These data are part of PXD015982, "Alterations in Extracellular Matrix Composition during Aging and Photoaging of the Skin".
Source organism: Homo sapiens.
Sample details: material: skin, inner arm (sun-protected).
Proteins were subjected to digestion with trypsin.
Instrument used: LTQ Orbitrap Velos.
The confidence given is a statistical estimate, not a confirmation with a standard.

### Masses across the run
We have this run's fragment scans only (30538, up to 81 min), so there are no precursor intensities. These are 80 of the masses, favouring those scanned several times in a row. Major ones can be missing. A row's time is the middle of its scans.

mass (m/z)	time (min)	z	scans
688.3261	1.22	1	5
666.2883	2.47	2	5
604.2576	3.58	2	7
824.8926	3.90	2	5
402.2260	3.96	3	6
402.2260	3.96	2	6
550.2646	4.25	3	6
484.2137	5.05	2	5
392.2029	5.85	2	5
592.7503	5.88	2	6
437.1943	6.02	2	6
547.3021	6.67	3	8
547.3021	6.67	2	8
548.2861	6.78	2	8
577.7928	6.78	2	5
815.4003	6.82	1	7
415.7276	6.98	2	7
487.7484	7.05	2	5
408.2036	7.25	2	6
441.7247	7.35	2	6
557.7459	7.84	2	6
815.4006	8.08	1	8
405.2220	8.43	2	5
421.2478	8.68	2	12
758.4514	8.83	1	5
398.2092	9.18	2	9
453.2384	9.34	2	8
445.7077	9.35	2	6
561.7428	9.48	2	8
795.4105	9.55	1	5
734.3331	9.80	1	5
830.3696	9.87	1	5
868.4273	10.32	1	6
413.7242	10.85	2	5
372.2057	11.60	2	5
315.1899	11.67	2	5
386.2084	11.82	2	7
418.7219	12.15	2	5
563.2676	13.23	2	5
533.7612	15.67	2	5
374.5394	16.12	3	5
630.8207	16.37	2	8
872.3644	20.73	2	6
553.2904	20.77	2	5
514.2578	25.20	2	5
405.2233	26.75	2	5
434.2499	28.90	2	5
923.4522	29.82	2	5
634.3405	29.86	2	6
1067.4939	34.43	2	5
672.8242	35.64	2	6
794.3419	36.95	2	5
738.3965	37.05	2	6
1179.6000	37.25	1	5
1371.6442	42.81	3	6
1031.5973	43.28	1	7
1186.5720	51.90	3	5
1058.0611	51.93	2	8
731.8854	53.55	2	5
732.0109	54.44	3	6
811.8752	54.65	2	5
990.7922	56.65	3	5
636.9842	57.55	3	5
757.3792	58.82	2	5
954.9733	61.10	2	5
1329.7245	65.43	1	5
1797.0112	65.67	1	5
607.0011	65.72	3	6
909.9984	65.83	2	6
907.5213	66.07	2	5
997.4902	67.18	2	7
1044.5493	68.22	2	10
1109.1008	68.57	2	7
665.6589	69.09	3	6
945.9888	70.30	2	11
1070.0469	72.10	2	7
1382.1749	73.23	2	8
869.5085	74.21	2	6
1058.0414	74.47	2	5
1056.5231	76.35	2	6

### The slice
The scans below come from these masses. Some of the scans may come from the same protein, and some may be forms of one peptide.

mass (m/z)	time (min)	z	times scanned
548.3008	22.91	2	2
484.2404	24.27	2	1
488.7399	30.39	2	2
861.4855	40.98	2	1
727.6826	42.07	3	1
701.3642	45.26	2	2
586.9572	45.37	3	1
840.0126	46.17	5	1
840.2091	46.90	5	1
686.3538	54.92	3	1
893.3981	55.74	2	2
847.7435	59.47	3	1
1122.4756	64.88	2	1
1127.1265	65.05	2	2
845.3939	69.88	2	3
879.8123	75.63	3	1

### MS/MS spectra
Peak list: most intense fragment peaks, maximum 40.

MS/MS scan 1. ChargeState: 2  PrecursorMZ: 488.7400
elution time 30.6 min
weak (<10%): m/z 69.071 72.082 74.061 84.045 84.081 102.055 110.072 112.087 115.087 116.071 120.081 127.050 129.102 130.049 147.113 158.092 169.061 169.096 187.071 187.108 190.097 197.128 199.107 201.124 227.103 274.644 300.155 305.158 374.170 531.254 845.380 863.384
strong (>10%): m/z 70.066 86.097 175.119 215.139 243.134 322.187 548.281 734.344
Ranking:
1. IEGEPEFR [99%]
Explained peaks:
m/z 175.119: y1 +R
m/z 322.187: y2 +F
m/z 548.281: y4 +PE
m/z 274.644: y4++
m/z 734.344: y6 +GE
m/z 863.384: y7 +E
m/z 243.134: b2 +IE
m/z 300.155: b3 +G
m/z 158.092: y1-NH3
m/z 305.158: y2-NH3
m/z 531.254: y4-NH3
m/z 845.380: y7-H2O
m/z 215.139: a2
m/z 169.061: EG-H2O internal
m/z 187.071: EG internal
m/z 199.107: EP-CO internal
m/z 227.103: EP internal
m/z 374.170: PEF internal
m/z 70.066: imm(P)
m/z 84.045: imm(E-H2O)
m/z 86.097: imm(L/I)
m/z 102.055: imm(E)
m/z 112.087: imm(R-NH3)
m/z 120.081: imm(F)

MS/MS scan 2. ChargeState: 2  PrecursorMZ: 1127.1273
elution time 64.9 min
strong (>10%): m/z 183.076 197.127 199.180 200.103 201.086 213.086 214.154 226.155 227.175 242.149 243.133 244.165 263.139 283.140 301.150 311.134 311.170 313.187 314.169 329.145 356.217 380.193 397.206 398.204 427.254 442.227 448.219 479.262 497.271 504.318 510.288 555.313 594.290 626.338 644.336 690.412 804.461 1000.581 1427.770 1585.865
Ranking:
1. LLEAQIASGGVVDPVNSVFLPK [99%]
Explained peaks:
m/z 244.165: y2 +PK
m/z 504.318: y4 +FL
m/z 690.412: y6 +SV
m/z 804.461: y7 +N
m/z 1000.581: y9 +PV
m/z 1585.865: y16
m/z 227.175: b2 +LL
m/z 356.217: b3 +E
m/z 427.254: b4 +A
m/z 555.313: b5 +Q
m/z 226.155: y2-H2O
m/z 199.180: a2
m/z 183.076: EA-H2O internal
m/z 197.127: PV internal
m/z 200.103: AQ internal
m/z 201.086: EA internal
m/z 213.086: DP internal
m/z 214.154: QI-CO internal
m/z 242.149: QI internal
m/z 243.133: LE internal
m/z 283.140: VNS-H2O internal
m/z 301.150: VNS internal
m/z 311.134: EAQ-H2O internal
m/z 311.170: PVN internal
m/z 313.187: AQI internal
m/z 314.169: LEA internal
m/z 329.145: EAQ internal
m/z 398.204: PVNS internal
m/z 442.227: LEAQ internal
m/z 448.219: NSVF internal
m/z 497.271: PVNSV internal
m/z 644.336: PVNSVF internal

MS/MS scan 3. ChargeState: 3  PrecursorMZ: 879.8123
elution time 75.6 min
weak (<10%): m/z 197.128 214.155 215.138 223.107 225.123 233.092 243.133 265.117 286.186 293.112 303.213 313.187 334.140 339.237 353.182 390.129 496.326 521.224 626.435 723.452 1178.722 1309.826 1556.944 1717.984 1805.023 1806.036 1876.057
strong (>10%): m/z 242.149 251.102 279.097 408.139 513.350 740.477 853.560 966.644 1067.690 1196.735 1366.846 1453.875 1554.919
Ranking:
1. DYELQLASYTSGLETLLNIPIKR [99%]
Explained peaks:
m/z 303.213: y2 +KR
m/z 513.350: y4 +PI
m/z 626.435: y5 +I
m/z 740.477: y6 +N
m/z 853.560: y7 +L
m/z 966.644: y8 +L
m/z 1067.690: y9 +T
m/z 1196.735: y10 +E
m/z 1309.826: y11 +L
m/z 1366.846: y12 +G
m/z 1453.875: y13 +S
m/z 1554.919: y14 +T
m/z 1717.984: y15 +Y
m/z 1805.023: y16 +S
m/z 1876.057: y17 +A
m/z 279.097: b2 +DY
m/z 408.139: b3 +E
m/z 521.224: b4 +L
m/z 286.186: y2-NH3
m/z 496.326: y4-NH3
m/z 723.452: y6-NH3
m/z 1178.722: y10-H2O
m/z 390.129: b3-H2O
m/z 251.102: a2
m/z 197.128: TL-H2O internal
m/z 214.155: LQ-CO internal
m/z 215.138: TL internal
m/z 225.123: EL-H2O internal
m/z 242.149: LQ internal
m/z 243.133: EL internal
m/z 265.117: YT internal
m/z 293.112: YE internal
m/z 313.187: QLA internal
m/z 339.237: PIK internal
m/z 1806.036: y16 isotope

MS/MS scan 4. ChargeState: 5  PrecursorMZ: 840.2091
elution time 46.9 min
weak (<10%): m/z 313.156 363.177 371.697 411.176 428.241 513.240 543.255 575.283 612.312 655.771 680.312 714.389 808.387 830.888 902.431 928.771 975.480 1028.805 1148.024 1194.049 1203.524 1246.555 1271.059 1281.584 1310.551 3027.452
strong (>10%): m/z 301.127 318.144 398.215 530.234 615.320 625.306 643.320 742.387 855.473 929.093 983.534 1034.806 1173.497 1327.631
Ranking:
1. HYQTLVIQLPGYPQHQTVTTTEITHHGTC(cam)QDVN(deam)HNK [85%]
2. another sequence or form [15%]
Explained peaks:
m/z 398.215: y3 +HNK
m/z 513.240: y4 +N(deam)
m/z 612.312: y5 +V
m/z 1173.497: y10
m/z 1310.551: y11 +H
m/z 655.771: y11++
m/z 928.771: y24+++
m/z 301.127: b2 +HY
m/z 530.234: b4 +QT
m/z 643.320: b5 +L
m/z 742.387: b6 +V
m/z 371.697: b6++
m/z 855.473: b7 +I
m/z 428.241: b7++
m/z 983.534: b8 +Q
m/z 1271.059: y22-H2O++
m/z 411.176: b3-H2O
m/z 625.306: b5-H2O
m/z 313.156: b5-H2O++
m/z 615.320: a5
m/z 714.389: a6
m/z 318.144: PGY internal
m/z 363.177: PQH internal
m/z 543.255: PGYPQ internal
m/z 680.312: PGYPQH internal

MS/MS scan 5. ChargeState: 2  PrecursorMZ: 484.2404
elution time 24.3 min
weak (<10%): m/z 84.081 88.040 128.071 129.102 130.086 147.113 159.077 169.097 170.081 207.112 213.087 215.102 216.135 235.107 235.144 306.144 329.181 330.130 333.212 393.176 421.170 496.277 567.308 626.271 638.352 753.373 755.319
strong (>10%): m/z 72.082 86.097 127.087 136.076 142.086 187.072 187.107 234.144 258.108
Ranking:
1. DVDAAYVSK [99%]
Explained peaks:
m/z 147.113: y1 +K
m/z 234.144: y2 +S
m/z 333.212: y3 +V
m/z 496.277: y4 +Y
m/z 567.308: y5 +A
m/z 638.352: y6 +A
m/z 753.373: y7 +D
m/z 215.102: b2 +DV
m/z 330.130: b3 +D
m/z 129.102: y1-H2O
m/z 130.086: y1-NH3
m/z 216.135: y2-H2O
m/z 88.040: a1
m/z 187.107: a2
m/z 159.077: DA-CO internal
m/z 187.072: DA internal
m/z 207.112: AY-CO internal
m/z 235.107: AY internal
m/z 258.108: DAA internal
m/z 306.144: AAY internal
m/z 421.170: DAAY internal
m/z 72.082: imm(V)
m/z 84.081: imm(K-NH3)
m/z 136.076: imm(Y)

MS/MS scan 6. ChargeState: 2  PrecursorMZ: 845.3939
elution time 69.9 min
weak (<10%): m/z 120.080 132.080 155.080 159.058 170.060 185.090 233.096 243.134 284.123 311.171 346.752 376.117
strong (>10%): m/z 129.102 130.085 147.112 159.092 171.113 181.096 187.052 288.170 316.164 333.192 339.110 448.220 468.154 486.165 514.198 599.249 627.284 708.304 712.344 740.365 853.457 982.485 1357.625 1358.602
Ranking:
1. M(ox)GPT(-h2o)ELLIEMEDWK [40%]
2. M(ox)GPTE(-h2o)LLIEMEDWK [20%]
3. MGP(ox)T(-h2o)ELLIEMEDWK [20%]
4. another sequence or form [20%]
Positional isomers that this scan does not fully resolve.
Explained peaks (first sequence):
m/z 147.112: y1 +K
m/z 333.192: y2 +W
m/z 448.220: y3 +D
m/z 708.304: y5 +ME
m/z 514.198: b5
m/z 627.284: b6 +L
m/z 740.365: b7 +L
m/z 853.457: b8 +I
m/z 982.485: b9 +E
m/z 1357.625: b12 +MED
m/z 129.102: y1-H2O
m/z 130.085: y1-NH3
m/z 316.164: y2-NH3
m/z 187.052: b2-H2O
m/z 155.080: GP internal
m/z 181.096: PT(-h2o) internal
m/z 243.134: EL internal
m/z 376.117: MED internal
m/z 159.092: imm(W)

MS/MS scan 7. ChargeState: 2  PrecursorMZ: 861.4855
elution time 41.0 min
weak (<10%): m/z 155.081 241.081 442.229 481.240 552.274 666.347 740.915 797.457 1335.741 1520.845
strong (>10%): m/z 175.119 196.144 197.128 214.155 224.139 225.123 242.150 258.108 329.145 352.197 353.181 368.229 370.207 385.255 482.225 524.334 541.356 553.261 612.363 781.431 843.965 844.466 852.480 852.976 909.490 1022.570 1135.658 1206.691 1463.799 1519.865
Ranking:
1. QLQEALLQQERPIR [99%]
Explained peaks:
m/z 175.119: y1 +R
m/z 385.255: y3 +PI
m/z 541.356: y4 +R
m/z 612.363: y10++
m/z 740.915: y12++ +QE
m/z 797.457: y13++ +L
m/z 242.150: b2 +QL
m/z 370.207: b3 +Q
m/z 368.229: y3-NH3
m/z 524.334: y4-NH3
m/z 781.431: y6-NH3
m/z 909.490: y7-NH3
m/z 1022.570: y8-NH3
m/z 1135.658: y9-NH3
m/z 1206.691: y10-NH3
m/z 1335.741: y11-NH3
m/z 1463.799: y12-NH3
m/z 224.139: b2-H2O
m/z 225.123: b2-NH3
m/z 352.197: b3-H2O
m/z 353.181: b3-NH3
m/z 481.240: b4-H2O
m/z 482.225: b4-NH3
m/z 552.274: b5-H2O
m/z 553.261: b5-NH3
m/z 666.347: b6-NH3
m/z 214.155: a2
m/z 852.480: precursor-H2O++
m/z 852.976: precursor-NH3++
m/z 258.108: QE internal
m/z 329.145: QEA internal
m/z 442.229: LQEA internal

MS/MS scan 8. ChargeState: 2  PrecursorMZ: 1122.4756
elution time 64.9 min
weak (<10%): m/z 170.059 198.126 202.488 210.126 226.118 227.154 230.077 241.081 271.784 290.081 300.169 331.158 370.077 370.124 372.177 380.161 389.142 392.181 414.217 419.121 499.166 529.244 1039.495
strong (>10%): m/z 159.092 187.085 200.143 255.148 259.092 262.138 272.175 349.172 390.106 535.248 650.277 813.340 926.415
Ranking:
1. WINDC(cam)EEEELLYDWSDK [99%]
Explained peaks:
m/z 262.138: y2 +DK
m/z 349.172: y3 +S
m/z 535.248: y4 +W
m/z 650.277: y5 +D
m/z 813.340: y6 +Y
m/z 926.415: y7 +L
m/z 1039.495: y8 +L
m/z 300.169: b2 +WI
m/z 414.217: b3 +N
m/z 529.244: b4 +D
m/z 331.158: y3-H2O
m/z 272.175: a2
m/z 230.077: ND internal
m/z 241.081: EE-H2O internal
m/z 259.092: EE internal
m/z 290.081: C(cam)E internal
m/z 372.177: EEL internal
m/z 389.142: DWS internal
m/z 390.106: NDC(cam) internal
m/z 392.181: LYD internal
m/z 419.121: C(cam)EE internal
m/z 159.092: imm(W)

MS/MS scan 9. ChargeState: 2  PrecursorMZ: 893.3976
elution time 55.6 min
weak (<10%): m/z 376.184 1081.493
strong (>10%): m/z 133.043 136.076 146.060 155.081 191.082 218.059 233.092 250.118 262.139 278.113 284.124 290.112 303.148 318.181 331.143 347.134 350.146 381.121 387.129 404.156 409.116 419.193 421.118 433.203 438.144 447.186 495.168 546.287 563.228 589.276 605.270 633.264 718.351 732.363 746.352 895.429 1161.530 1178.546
Ranking:
1. NYC(cam)GLPGEYWLGNDK [99%]
Explained peaks:
m/z 262.139: y2 +DK
m/z 376.184: y3 +N
m/z 433.203: y4 +G
m/z 546.287: y5 +L
m/z 732.363: y6 +W
m/z 895.429: y7 +Y
m/z 1081.493: y9 +GE
m/z 1178.546: y10 +P
m/z 278.113: b2 +NY
m/z 438.144: b3 +C(cam)
m/z 495.168: b4 +G
m/z 1161.530: y10-NH3
m/z 421.118: b3-NH3
m/z 250.118: a2
m/z 155.081: PG internal
m/z 218.059: C(cam)G internal
m/z 284.124: PGE internal
m/z 331.143: C(cam)GL internal
m/z 381.121: YC(cam)G internal
m/z 447.186: PGEY internal
m/z 633.264: PGEYW internal
m/z 746.352: PGEYWL internal
m/z 133.043: imm(C(cam))
m/z 136.076: imm(Y)

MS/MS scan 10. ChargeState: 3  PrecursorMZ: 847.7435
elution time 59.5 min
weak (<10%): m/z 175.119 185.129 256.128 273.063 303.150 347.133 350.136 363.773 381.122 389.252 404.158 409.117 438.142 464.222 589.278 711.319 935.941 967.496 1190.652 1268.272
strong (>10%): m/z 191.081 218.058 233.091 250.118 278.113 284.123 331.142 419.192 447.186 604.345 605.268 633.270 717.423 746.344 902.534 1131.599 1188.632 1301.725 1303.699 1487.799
Compared with scan 9, this peptide measures about 755.43 Da heavier. Recurring here: that scan's b2 and b3. Moved by the same mass: scan 9's y3 to 1131.599 (y9 here), y4 to 1188.632 (y10 here), y5 to 1301.725 (y11 here), y6 to 1487.799 (y12 here).
Ranking:
1. NYC(cam)GLPGEYWLGNDK(cam)ISQLTR [75%]
2. another sequence or form [25%]
Explained peaks:
m/z 175.119: y1 +R
m/z 389.252: y3 +LT
m/z 604.345: y5 +SQ
m/z 717.423: y6 +I
m/z 902.534: y7 +K(cam)
m/z 1131.599: y9 +ND
m/z 1188.632: y10 +G
m/z 1301.725: y11 +L
m/z 1487.799: y12 +W
m/z 967.496: y16++
m/z 278.113: b2 +NY
m/z 438.142: b3 +C(cam)
m/z 250.118: a2
m/z 218.058: C(cam)G internal
m/z 284.123: PGE internal
m/z 331.142: C(cam)GL internal
m/z 350.136: GEY internal
m/z 381.122: YC(cam)G internal
m/z 447.186: PGEY internal
m/z 633.270: PGEYW internal

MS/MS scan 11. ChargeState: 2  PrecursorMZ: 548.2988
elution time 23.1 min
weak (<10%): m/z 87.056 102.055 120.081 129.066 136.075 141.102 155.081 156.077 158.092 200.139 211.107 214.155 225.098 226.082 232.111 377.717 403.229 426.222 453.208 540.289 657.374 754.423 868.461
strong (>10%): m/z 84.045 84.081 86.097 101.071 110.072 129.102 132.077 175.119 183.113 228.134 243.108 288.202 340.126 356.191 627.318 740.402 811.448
Ranking:
1. LNQISHDIR [99%]
Explained peaks:
m/z 175.119: y1 +R
m/z 288.202: y2 +I
m/z 403.229: y3 +D
m/z 540.289: y4 +H
m/z 627.318: y5 +S
m/z 740.402: y6 +I
m/z 868.461: y7 +Q
m/z 228.134: b2 +LN
m/z 356.191: b3 +Q
m/z 158.092: y1-NH3
m/z 426.222: y7-NH3++
m/z 211.107: b2-NH3
m/z 200.139: a2
m/z 225.098: SH internal
m/z 243.108: NQ internal
m/z 340.126: SHD internal
m/z 453.208: ISHD internal
m/z 84.045: imm(Q-NH3)
m/z 86.097: imm(L/I)
m/z 87.056: imm(N)
m/z 101.071: imm(Q)
m/z 110.072: imm(H)

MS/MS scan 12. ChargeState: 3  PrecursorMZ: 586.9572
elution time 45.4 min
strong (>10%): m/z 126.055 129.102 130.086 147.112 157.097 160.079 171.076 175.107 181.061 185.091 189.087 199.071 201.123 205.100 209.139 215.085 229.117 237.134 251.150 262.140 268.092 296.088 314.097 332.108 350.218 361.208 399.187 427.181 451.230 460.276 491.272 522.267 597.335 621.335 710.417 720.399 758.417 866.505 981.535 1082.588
Ranking:
1. ESDIMTTN(deam)GVIHVVDK [99%]
Explained peaks:
m/z 147.112: y1 +K
m/z 262.140: y2 +D
m/z 361.208: y3 +V
m/z 460.276: y4 +V
m/z 597.335: y5 +H
m/z 710.417: y6 +I
m/z 866.505: y8 +GV
m/z 981.535: y9 +N(deam)
m/z 491.272: y9++
m/z 1082.588: y10 +T
m/z 332.108: b3 +ESD
m/z 129.102: y1-H2O
m/z 130.086: y1-NH3
m/z 199.071: b2-H2O
m/z 314.097: b3-H2O
m/z 427.181: b4-H2O
m/z 189.087: a2
m/z 157.097: GV internal
m/z 201.123: DI-CO internal
m/z 209.139: HV-CO internal
m/z 229.117: DI internal
m/z 237.134: HV internal
m/z 251.150: IH internal
m/z 350.218: VIH internal
m/z 451.230: HVVD internal

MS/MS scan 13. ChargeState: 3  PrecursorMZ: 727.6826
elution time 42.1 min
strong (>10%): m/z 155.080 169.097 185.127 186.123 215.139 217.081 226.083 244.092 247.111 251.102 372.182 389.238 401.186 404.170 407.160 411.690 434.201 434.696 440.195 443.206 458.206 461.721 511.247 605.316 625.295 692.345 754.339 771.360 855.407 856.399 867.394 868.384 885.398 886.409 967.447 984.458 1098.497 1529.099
Ranking:
1. QVK(cam)DNENVVNEYSSELEK [35%]
2. another sequence or form [65%]
Explained peaks:
m/z 389.238: y3 +LEK
m/z 605.316: y5 +SE
m/z 692.345: y6 +S
m/z 855.407: y7 +Y
m/z 1098.497: y9 +NE
m/z 771.360: b6
m/z 885.398: b7 +N
m/z 443.206: b7++
m/z 984.458: b8 +V
m/z 511.247: b4-NH3
m/z 625.295: b5-NH3
m/z 754.339: b6-NH3
m/z 867.394: b7-H2O
m/z 868.384: b7-NH3
m/z 434.201: b7-H2O++
m/z 434.696: b7-NH3++
m/z 967.447: b8-NH3
m/z 217.081: SE internal
m/z 226.083: NE-H2O internal
m/z 244.092: NE internal
m/z 251.102: YS internal
m/z 886.409: b7 isotope

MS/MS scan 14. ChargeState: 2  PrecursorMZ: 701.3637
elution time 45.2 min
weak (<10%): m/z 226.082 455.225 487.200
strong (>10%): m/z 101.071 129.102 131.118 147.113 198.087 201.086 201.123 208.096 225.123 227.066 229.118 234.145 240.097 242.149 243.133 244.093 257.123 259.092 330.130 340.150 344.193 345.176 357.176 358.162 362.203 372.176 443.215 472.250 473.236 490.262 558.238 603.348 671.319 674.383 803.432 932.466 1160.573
Ranking:
1. LQDLEEALQQSK [99%]
Explained peaks:
m/z 147.113: y1 +K
m/z 234.145: y2 +S
m/z 362.203: y3 +Q
m/z 490.262: y4 +Q
m/z 603.348: y5 +L
m/z 674.383: y6 +A
m/z 803.432: y7 +E
m/z 932.466: y8 +E
m/z 1160.573: y10 +DL
m/z 242.149: b2 +LQ
m/z 357.176: b3 +D
m/z 129.102: y1-H2O
m/z 344.193: y3-H2O
m/z 345.176: y3-NH3
m/z 472.250: y4-H2O
m/z 473.236: y4-NH3
m/z 225.123: b2-NH3
m/z 340.150: b3-NH3
m/z 201.086: EA internal
m/z 201.123: DL-CO internal
m/z 229.118: DL internal
m/z 243.133: LE internal
m/z 244.093: QD internal
m/z 257.123: QQ internal
m/z 259.092: EE internal
m/z 330.130: EEA internal
m/z 358.162: DLE internal
m/z 372.176: LEE internal
m/z 443.215: LEEA internal
m/z 487.200: DLEE internal
m/z 101.071: imm(Q)

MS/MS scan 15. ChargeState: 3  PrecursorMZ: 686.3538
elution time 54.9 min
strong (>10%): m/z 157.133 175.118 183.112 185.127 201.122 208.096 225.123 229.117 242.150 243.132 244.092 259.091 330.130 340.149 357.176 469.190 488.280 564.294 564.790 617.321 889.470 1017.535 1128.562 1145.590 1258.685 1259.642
Against scan 14, this peptide measures about 655.33 Da heavier. Recurring here: scan 14's b2 and b3. Moved by the same mass: scan 14's y2 to 889.470 (y7 here), y3 to 1017.535 (y8 here), y4 to 1145.590 (y9 here), y5 to 1258.685 (y10 here).
Ranking:
1. LQDLEEALQQSK(cam)EELAR [75%]
2. another sequence or form [25%]
Explained peaks:
m/z 175.118: y1 +R
m/z 488.280: y4 +ELA
m/z 617.321: y5 +E
m/z 889.470: y7 +SK(cam)
m/z 1017.535: y8 +Q
m/z 1145.590: y9 +Q
m/z 1258.685: y10 +L
m/z 242.150: b2 +LQ
m/z 357.176: b3 +D
m/z 1128.562: y9-NH3
m/z 564.294: y9-H2O++
m/z 564.790: y9-NH3++
m/z 225.123: b2-NH3
m/z 340.149: b3-NH3
m/z 157.133: AL-CO internal
m/z 185.127: AL internal
m/z 201.122: DL-CO internal
m/z 229.117: DL internal
m/z 243.132: LE internal
m/z 244.092: QD internal
m/z 259.091: EE internal
m/z 330.130: EEA internal

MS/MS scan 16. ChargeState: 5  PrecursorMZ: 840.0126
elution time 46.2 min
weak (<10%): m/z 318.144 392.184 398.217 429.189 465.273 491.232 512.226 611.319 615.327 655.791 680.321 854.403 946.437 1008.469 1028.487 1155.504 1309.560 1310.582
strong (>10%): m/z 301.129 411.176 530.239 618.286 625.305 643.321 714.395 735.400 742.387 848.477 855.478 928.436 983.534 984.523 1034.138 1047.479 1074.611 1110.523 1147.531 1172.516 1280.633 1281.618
Compared with scan 4, the neutral mass is about 0.98 Da lighter. Shared peaks include that scan's b2, b4, b5, b6, b7, b8 and y3. Moved by the same mass, divided by the ion's charge: that scan's y5 to 611.319, y10 to 1172.516, y11 to 1309.560, y24+++ to 928.436.
Ranking:
1. HYQTLVIQLPGYPQHQTVTTTEITHHGTC(cam)QDVNHNK [90%]
Explained peaks:
m/z 398.217: y3 +HNK
m/z 611.319: y5 +VN
m/z 854.403: y7 +QD
m/z 1172.516: y10 +GTC(cam)
m/z 1309.560: y11 +H
m/z 928.436: y24+++
m/z 1034.138: y27+++ +PGY
m/z 301.129: b2 +HY
m/z 429.189: b3 +Q
m/z 530.239: b4 +T
m/z 643.321: b5 +L
m/z 742.387: b6 +V
m/z 855.478: b7 +I
m/z 983.534: b8 +Q
m/z 1155.504: y10-NH3
m/z 411.176: b3-H2O
m/z 512.226: b4-H2O
m/z 625.305: b5-H2O
m/z 615.327: a5
m/z 714.395: a6
m/z 318.144: PGY internal
m/z 680.321: PGYPQH internal

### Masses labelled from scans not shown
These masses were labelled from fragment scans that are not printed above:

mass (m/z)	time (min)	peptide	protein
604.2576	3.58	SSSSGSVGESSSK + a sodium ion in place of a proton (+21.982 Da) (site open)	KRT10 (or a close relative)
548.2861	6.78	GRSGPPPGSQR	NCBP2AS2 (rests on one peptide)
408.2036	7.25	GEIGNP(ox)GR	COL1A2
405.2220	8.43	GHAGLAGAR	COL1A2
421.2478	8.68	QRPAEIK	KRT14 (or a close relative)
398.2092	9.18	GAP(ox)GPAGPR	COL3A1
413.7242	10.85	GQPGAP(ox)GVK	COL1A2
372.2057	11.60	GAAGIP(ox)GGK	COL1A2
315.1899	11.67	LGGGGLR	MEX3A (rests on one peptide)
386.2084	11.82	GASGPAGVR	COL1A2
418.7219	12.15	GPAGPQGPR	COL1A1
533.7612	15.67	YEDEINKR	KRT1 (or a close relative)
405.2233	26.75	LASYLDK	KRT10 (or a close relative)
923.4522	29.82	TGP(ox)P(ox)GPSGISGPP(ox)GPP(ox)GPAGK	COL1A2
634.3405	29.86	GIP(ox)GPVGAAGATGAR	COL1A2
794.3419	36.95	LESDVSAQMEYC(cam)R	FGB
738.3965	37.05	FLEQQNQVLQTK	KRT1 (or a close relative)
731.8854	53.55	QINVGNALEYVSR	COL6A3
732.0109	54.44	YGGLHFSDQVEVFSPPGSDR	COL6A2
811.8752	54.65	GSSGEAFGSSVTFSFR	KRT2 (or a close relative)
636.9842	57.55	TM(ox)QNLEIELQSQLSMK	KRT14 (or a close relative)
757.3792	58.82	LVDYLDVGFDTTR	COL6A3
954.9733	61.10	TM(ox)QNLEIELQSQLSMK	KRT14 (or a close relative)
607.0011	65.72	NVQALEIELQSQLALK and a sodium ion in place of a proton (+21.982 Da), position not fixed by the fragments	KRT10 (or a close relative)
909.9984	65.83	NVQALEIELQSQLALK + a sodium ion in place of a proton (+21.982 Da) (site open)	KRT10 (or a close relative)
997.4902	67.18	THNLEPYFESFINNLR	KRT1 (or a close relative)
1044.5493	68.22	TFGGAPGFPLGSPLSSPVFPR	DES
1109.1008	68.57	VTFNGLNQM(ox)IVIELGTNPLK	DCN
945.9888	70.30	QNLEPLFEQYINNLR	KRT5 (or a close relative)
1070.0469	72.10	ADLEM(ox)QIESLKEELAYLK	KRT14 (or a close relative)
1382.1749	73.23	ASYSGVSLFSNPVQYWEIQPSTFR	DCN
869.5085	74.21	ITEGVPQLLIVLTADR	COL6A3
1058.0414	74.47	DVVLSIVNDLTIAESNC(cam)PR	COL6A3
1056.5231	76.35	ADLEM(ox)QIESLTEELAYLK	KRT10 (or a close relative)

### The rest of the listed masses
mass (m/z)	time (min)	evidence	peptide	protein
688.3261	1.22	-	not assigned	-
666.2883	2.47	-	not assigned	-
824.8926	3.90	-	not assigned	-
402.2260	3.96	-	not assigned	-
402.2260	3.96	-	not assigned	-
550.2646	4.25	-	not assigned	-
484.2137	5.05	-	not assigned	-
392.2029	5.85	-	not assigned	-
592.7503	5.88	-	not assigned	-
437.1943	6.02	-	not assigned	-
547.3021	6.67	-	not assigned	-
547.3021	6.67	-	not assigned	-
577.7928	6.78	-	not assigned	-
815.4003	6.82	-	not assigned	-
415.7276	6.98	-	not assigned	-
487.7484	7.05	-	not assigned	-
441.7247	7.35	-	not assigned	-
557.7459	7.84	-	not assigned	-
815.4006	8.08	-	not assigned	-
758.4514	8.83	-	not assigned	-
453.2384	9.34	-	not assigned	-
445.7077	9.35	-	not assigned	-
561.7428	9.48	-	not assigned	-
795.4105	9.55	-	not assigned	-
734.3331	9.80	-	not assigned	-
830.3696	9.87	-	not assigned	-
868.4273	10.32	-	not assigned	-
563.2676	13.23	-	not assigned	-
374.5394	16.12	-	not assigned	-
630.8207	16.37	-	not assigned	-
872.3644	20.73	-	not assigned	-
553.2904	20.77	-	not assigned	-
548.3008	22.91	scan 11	LNQISHDIR	ALOX12B
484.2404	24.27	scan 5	DVDAAYVSK	KRT77 (or a close relative)
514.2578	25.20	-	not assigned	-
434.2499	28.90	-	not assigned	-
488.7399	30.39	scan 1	IEGEPEFR	POSTN
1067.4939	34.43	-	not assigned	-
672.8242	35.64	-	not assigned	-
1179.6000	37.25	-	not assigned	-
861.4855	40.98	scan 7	QLQEALLQQERPIR	FGB
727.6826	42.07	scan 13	QVK(cam)DNENVVNEYSSELEK (only a guess)	FGB, if the peptide is right
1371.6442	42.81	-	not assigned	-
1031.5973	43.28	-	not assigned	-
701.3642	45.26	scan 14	LQDLEEALQQSK	KRT77 (or a close relative)
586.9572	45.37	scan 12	ESDIMTTN(deam)GVIHVVDK	POSTN
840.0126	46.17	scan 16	HYQTLVIQLPGYPQHQTVTTTEITHHGTC(cam)QDVNHNK	DSP
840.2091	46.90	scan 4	HYQTLVIQLPGYPQHQTVTTTEITHHGTC(cam)QDVN(deam)HNK	DSP
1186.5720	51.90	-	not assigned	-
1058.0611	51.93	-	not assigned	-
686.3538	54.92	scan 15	LQDLEEALQQSK(cam)EELAR (uncertain)	KRT77 (or a close relative), if the peptide is right
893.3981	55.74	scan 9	NYC(cam)GLPGEYWLGNDK	FGB
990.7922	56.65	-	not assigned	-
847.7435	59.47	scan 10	NYC(cam)GLPGEYWLGNDK(cam)ISQLTR (uncertain)	FGB, if the peptide is right
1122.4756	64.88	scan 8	WINDC(cam)EEEELLYDWSDK	DSP
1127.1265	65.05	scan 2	LLEAQIASGGVVDPVNSVFLPK	DSP
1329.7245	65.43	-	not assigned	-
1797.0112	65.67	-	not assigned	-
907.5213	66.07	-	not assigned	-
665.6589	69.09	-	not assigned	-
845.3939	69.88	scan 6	M(ox)GPT(-h2o)ELLIEMEDWK (only a guess)	FGB, if the peptide is right
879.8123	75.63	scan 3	DYELQLASYTSGLETLLNIPIKR	DSP

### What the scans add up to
- Scans 1 and 12: 2 peptides of Periostin (POSTN, Q15063). These scans cover residues 611-626 and 705-712 of its 836 residues.
- Scans 2, 3, 4, 8 and 16: 4 peptides of Desmoplakin (DSP, P15924). These scans cover residues 285-301, 618-653, 960-982 and 2124-2145 of its 2871 residues.
- Scans 5 and 14: 2 peptides of Keratin, type II cytoskeletal 1b (KRT77, Q7Z794). These scans cover residues 274-282 and 428-439 of its 578 residues. Scan 15 may belong here too.
- Scans 7 and 9: 2 peptides of Fibrinogen beta chain (FGB, P02675). These scans cover residues 111-124 and 314-328 of its 491 residues. Scans 6, 10 and 13 may belong here too.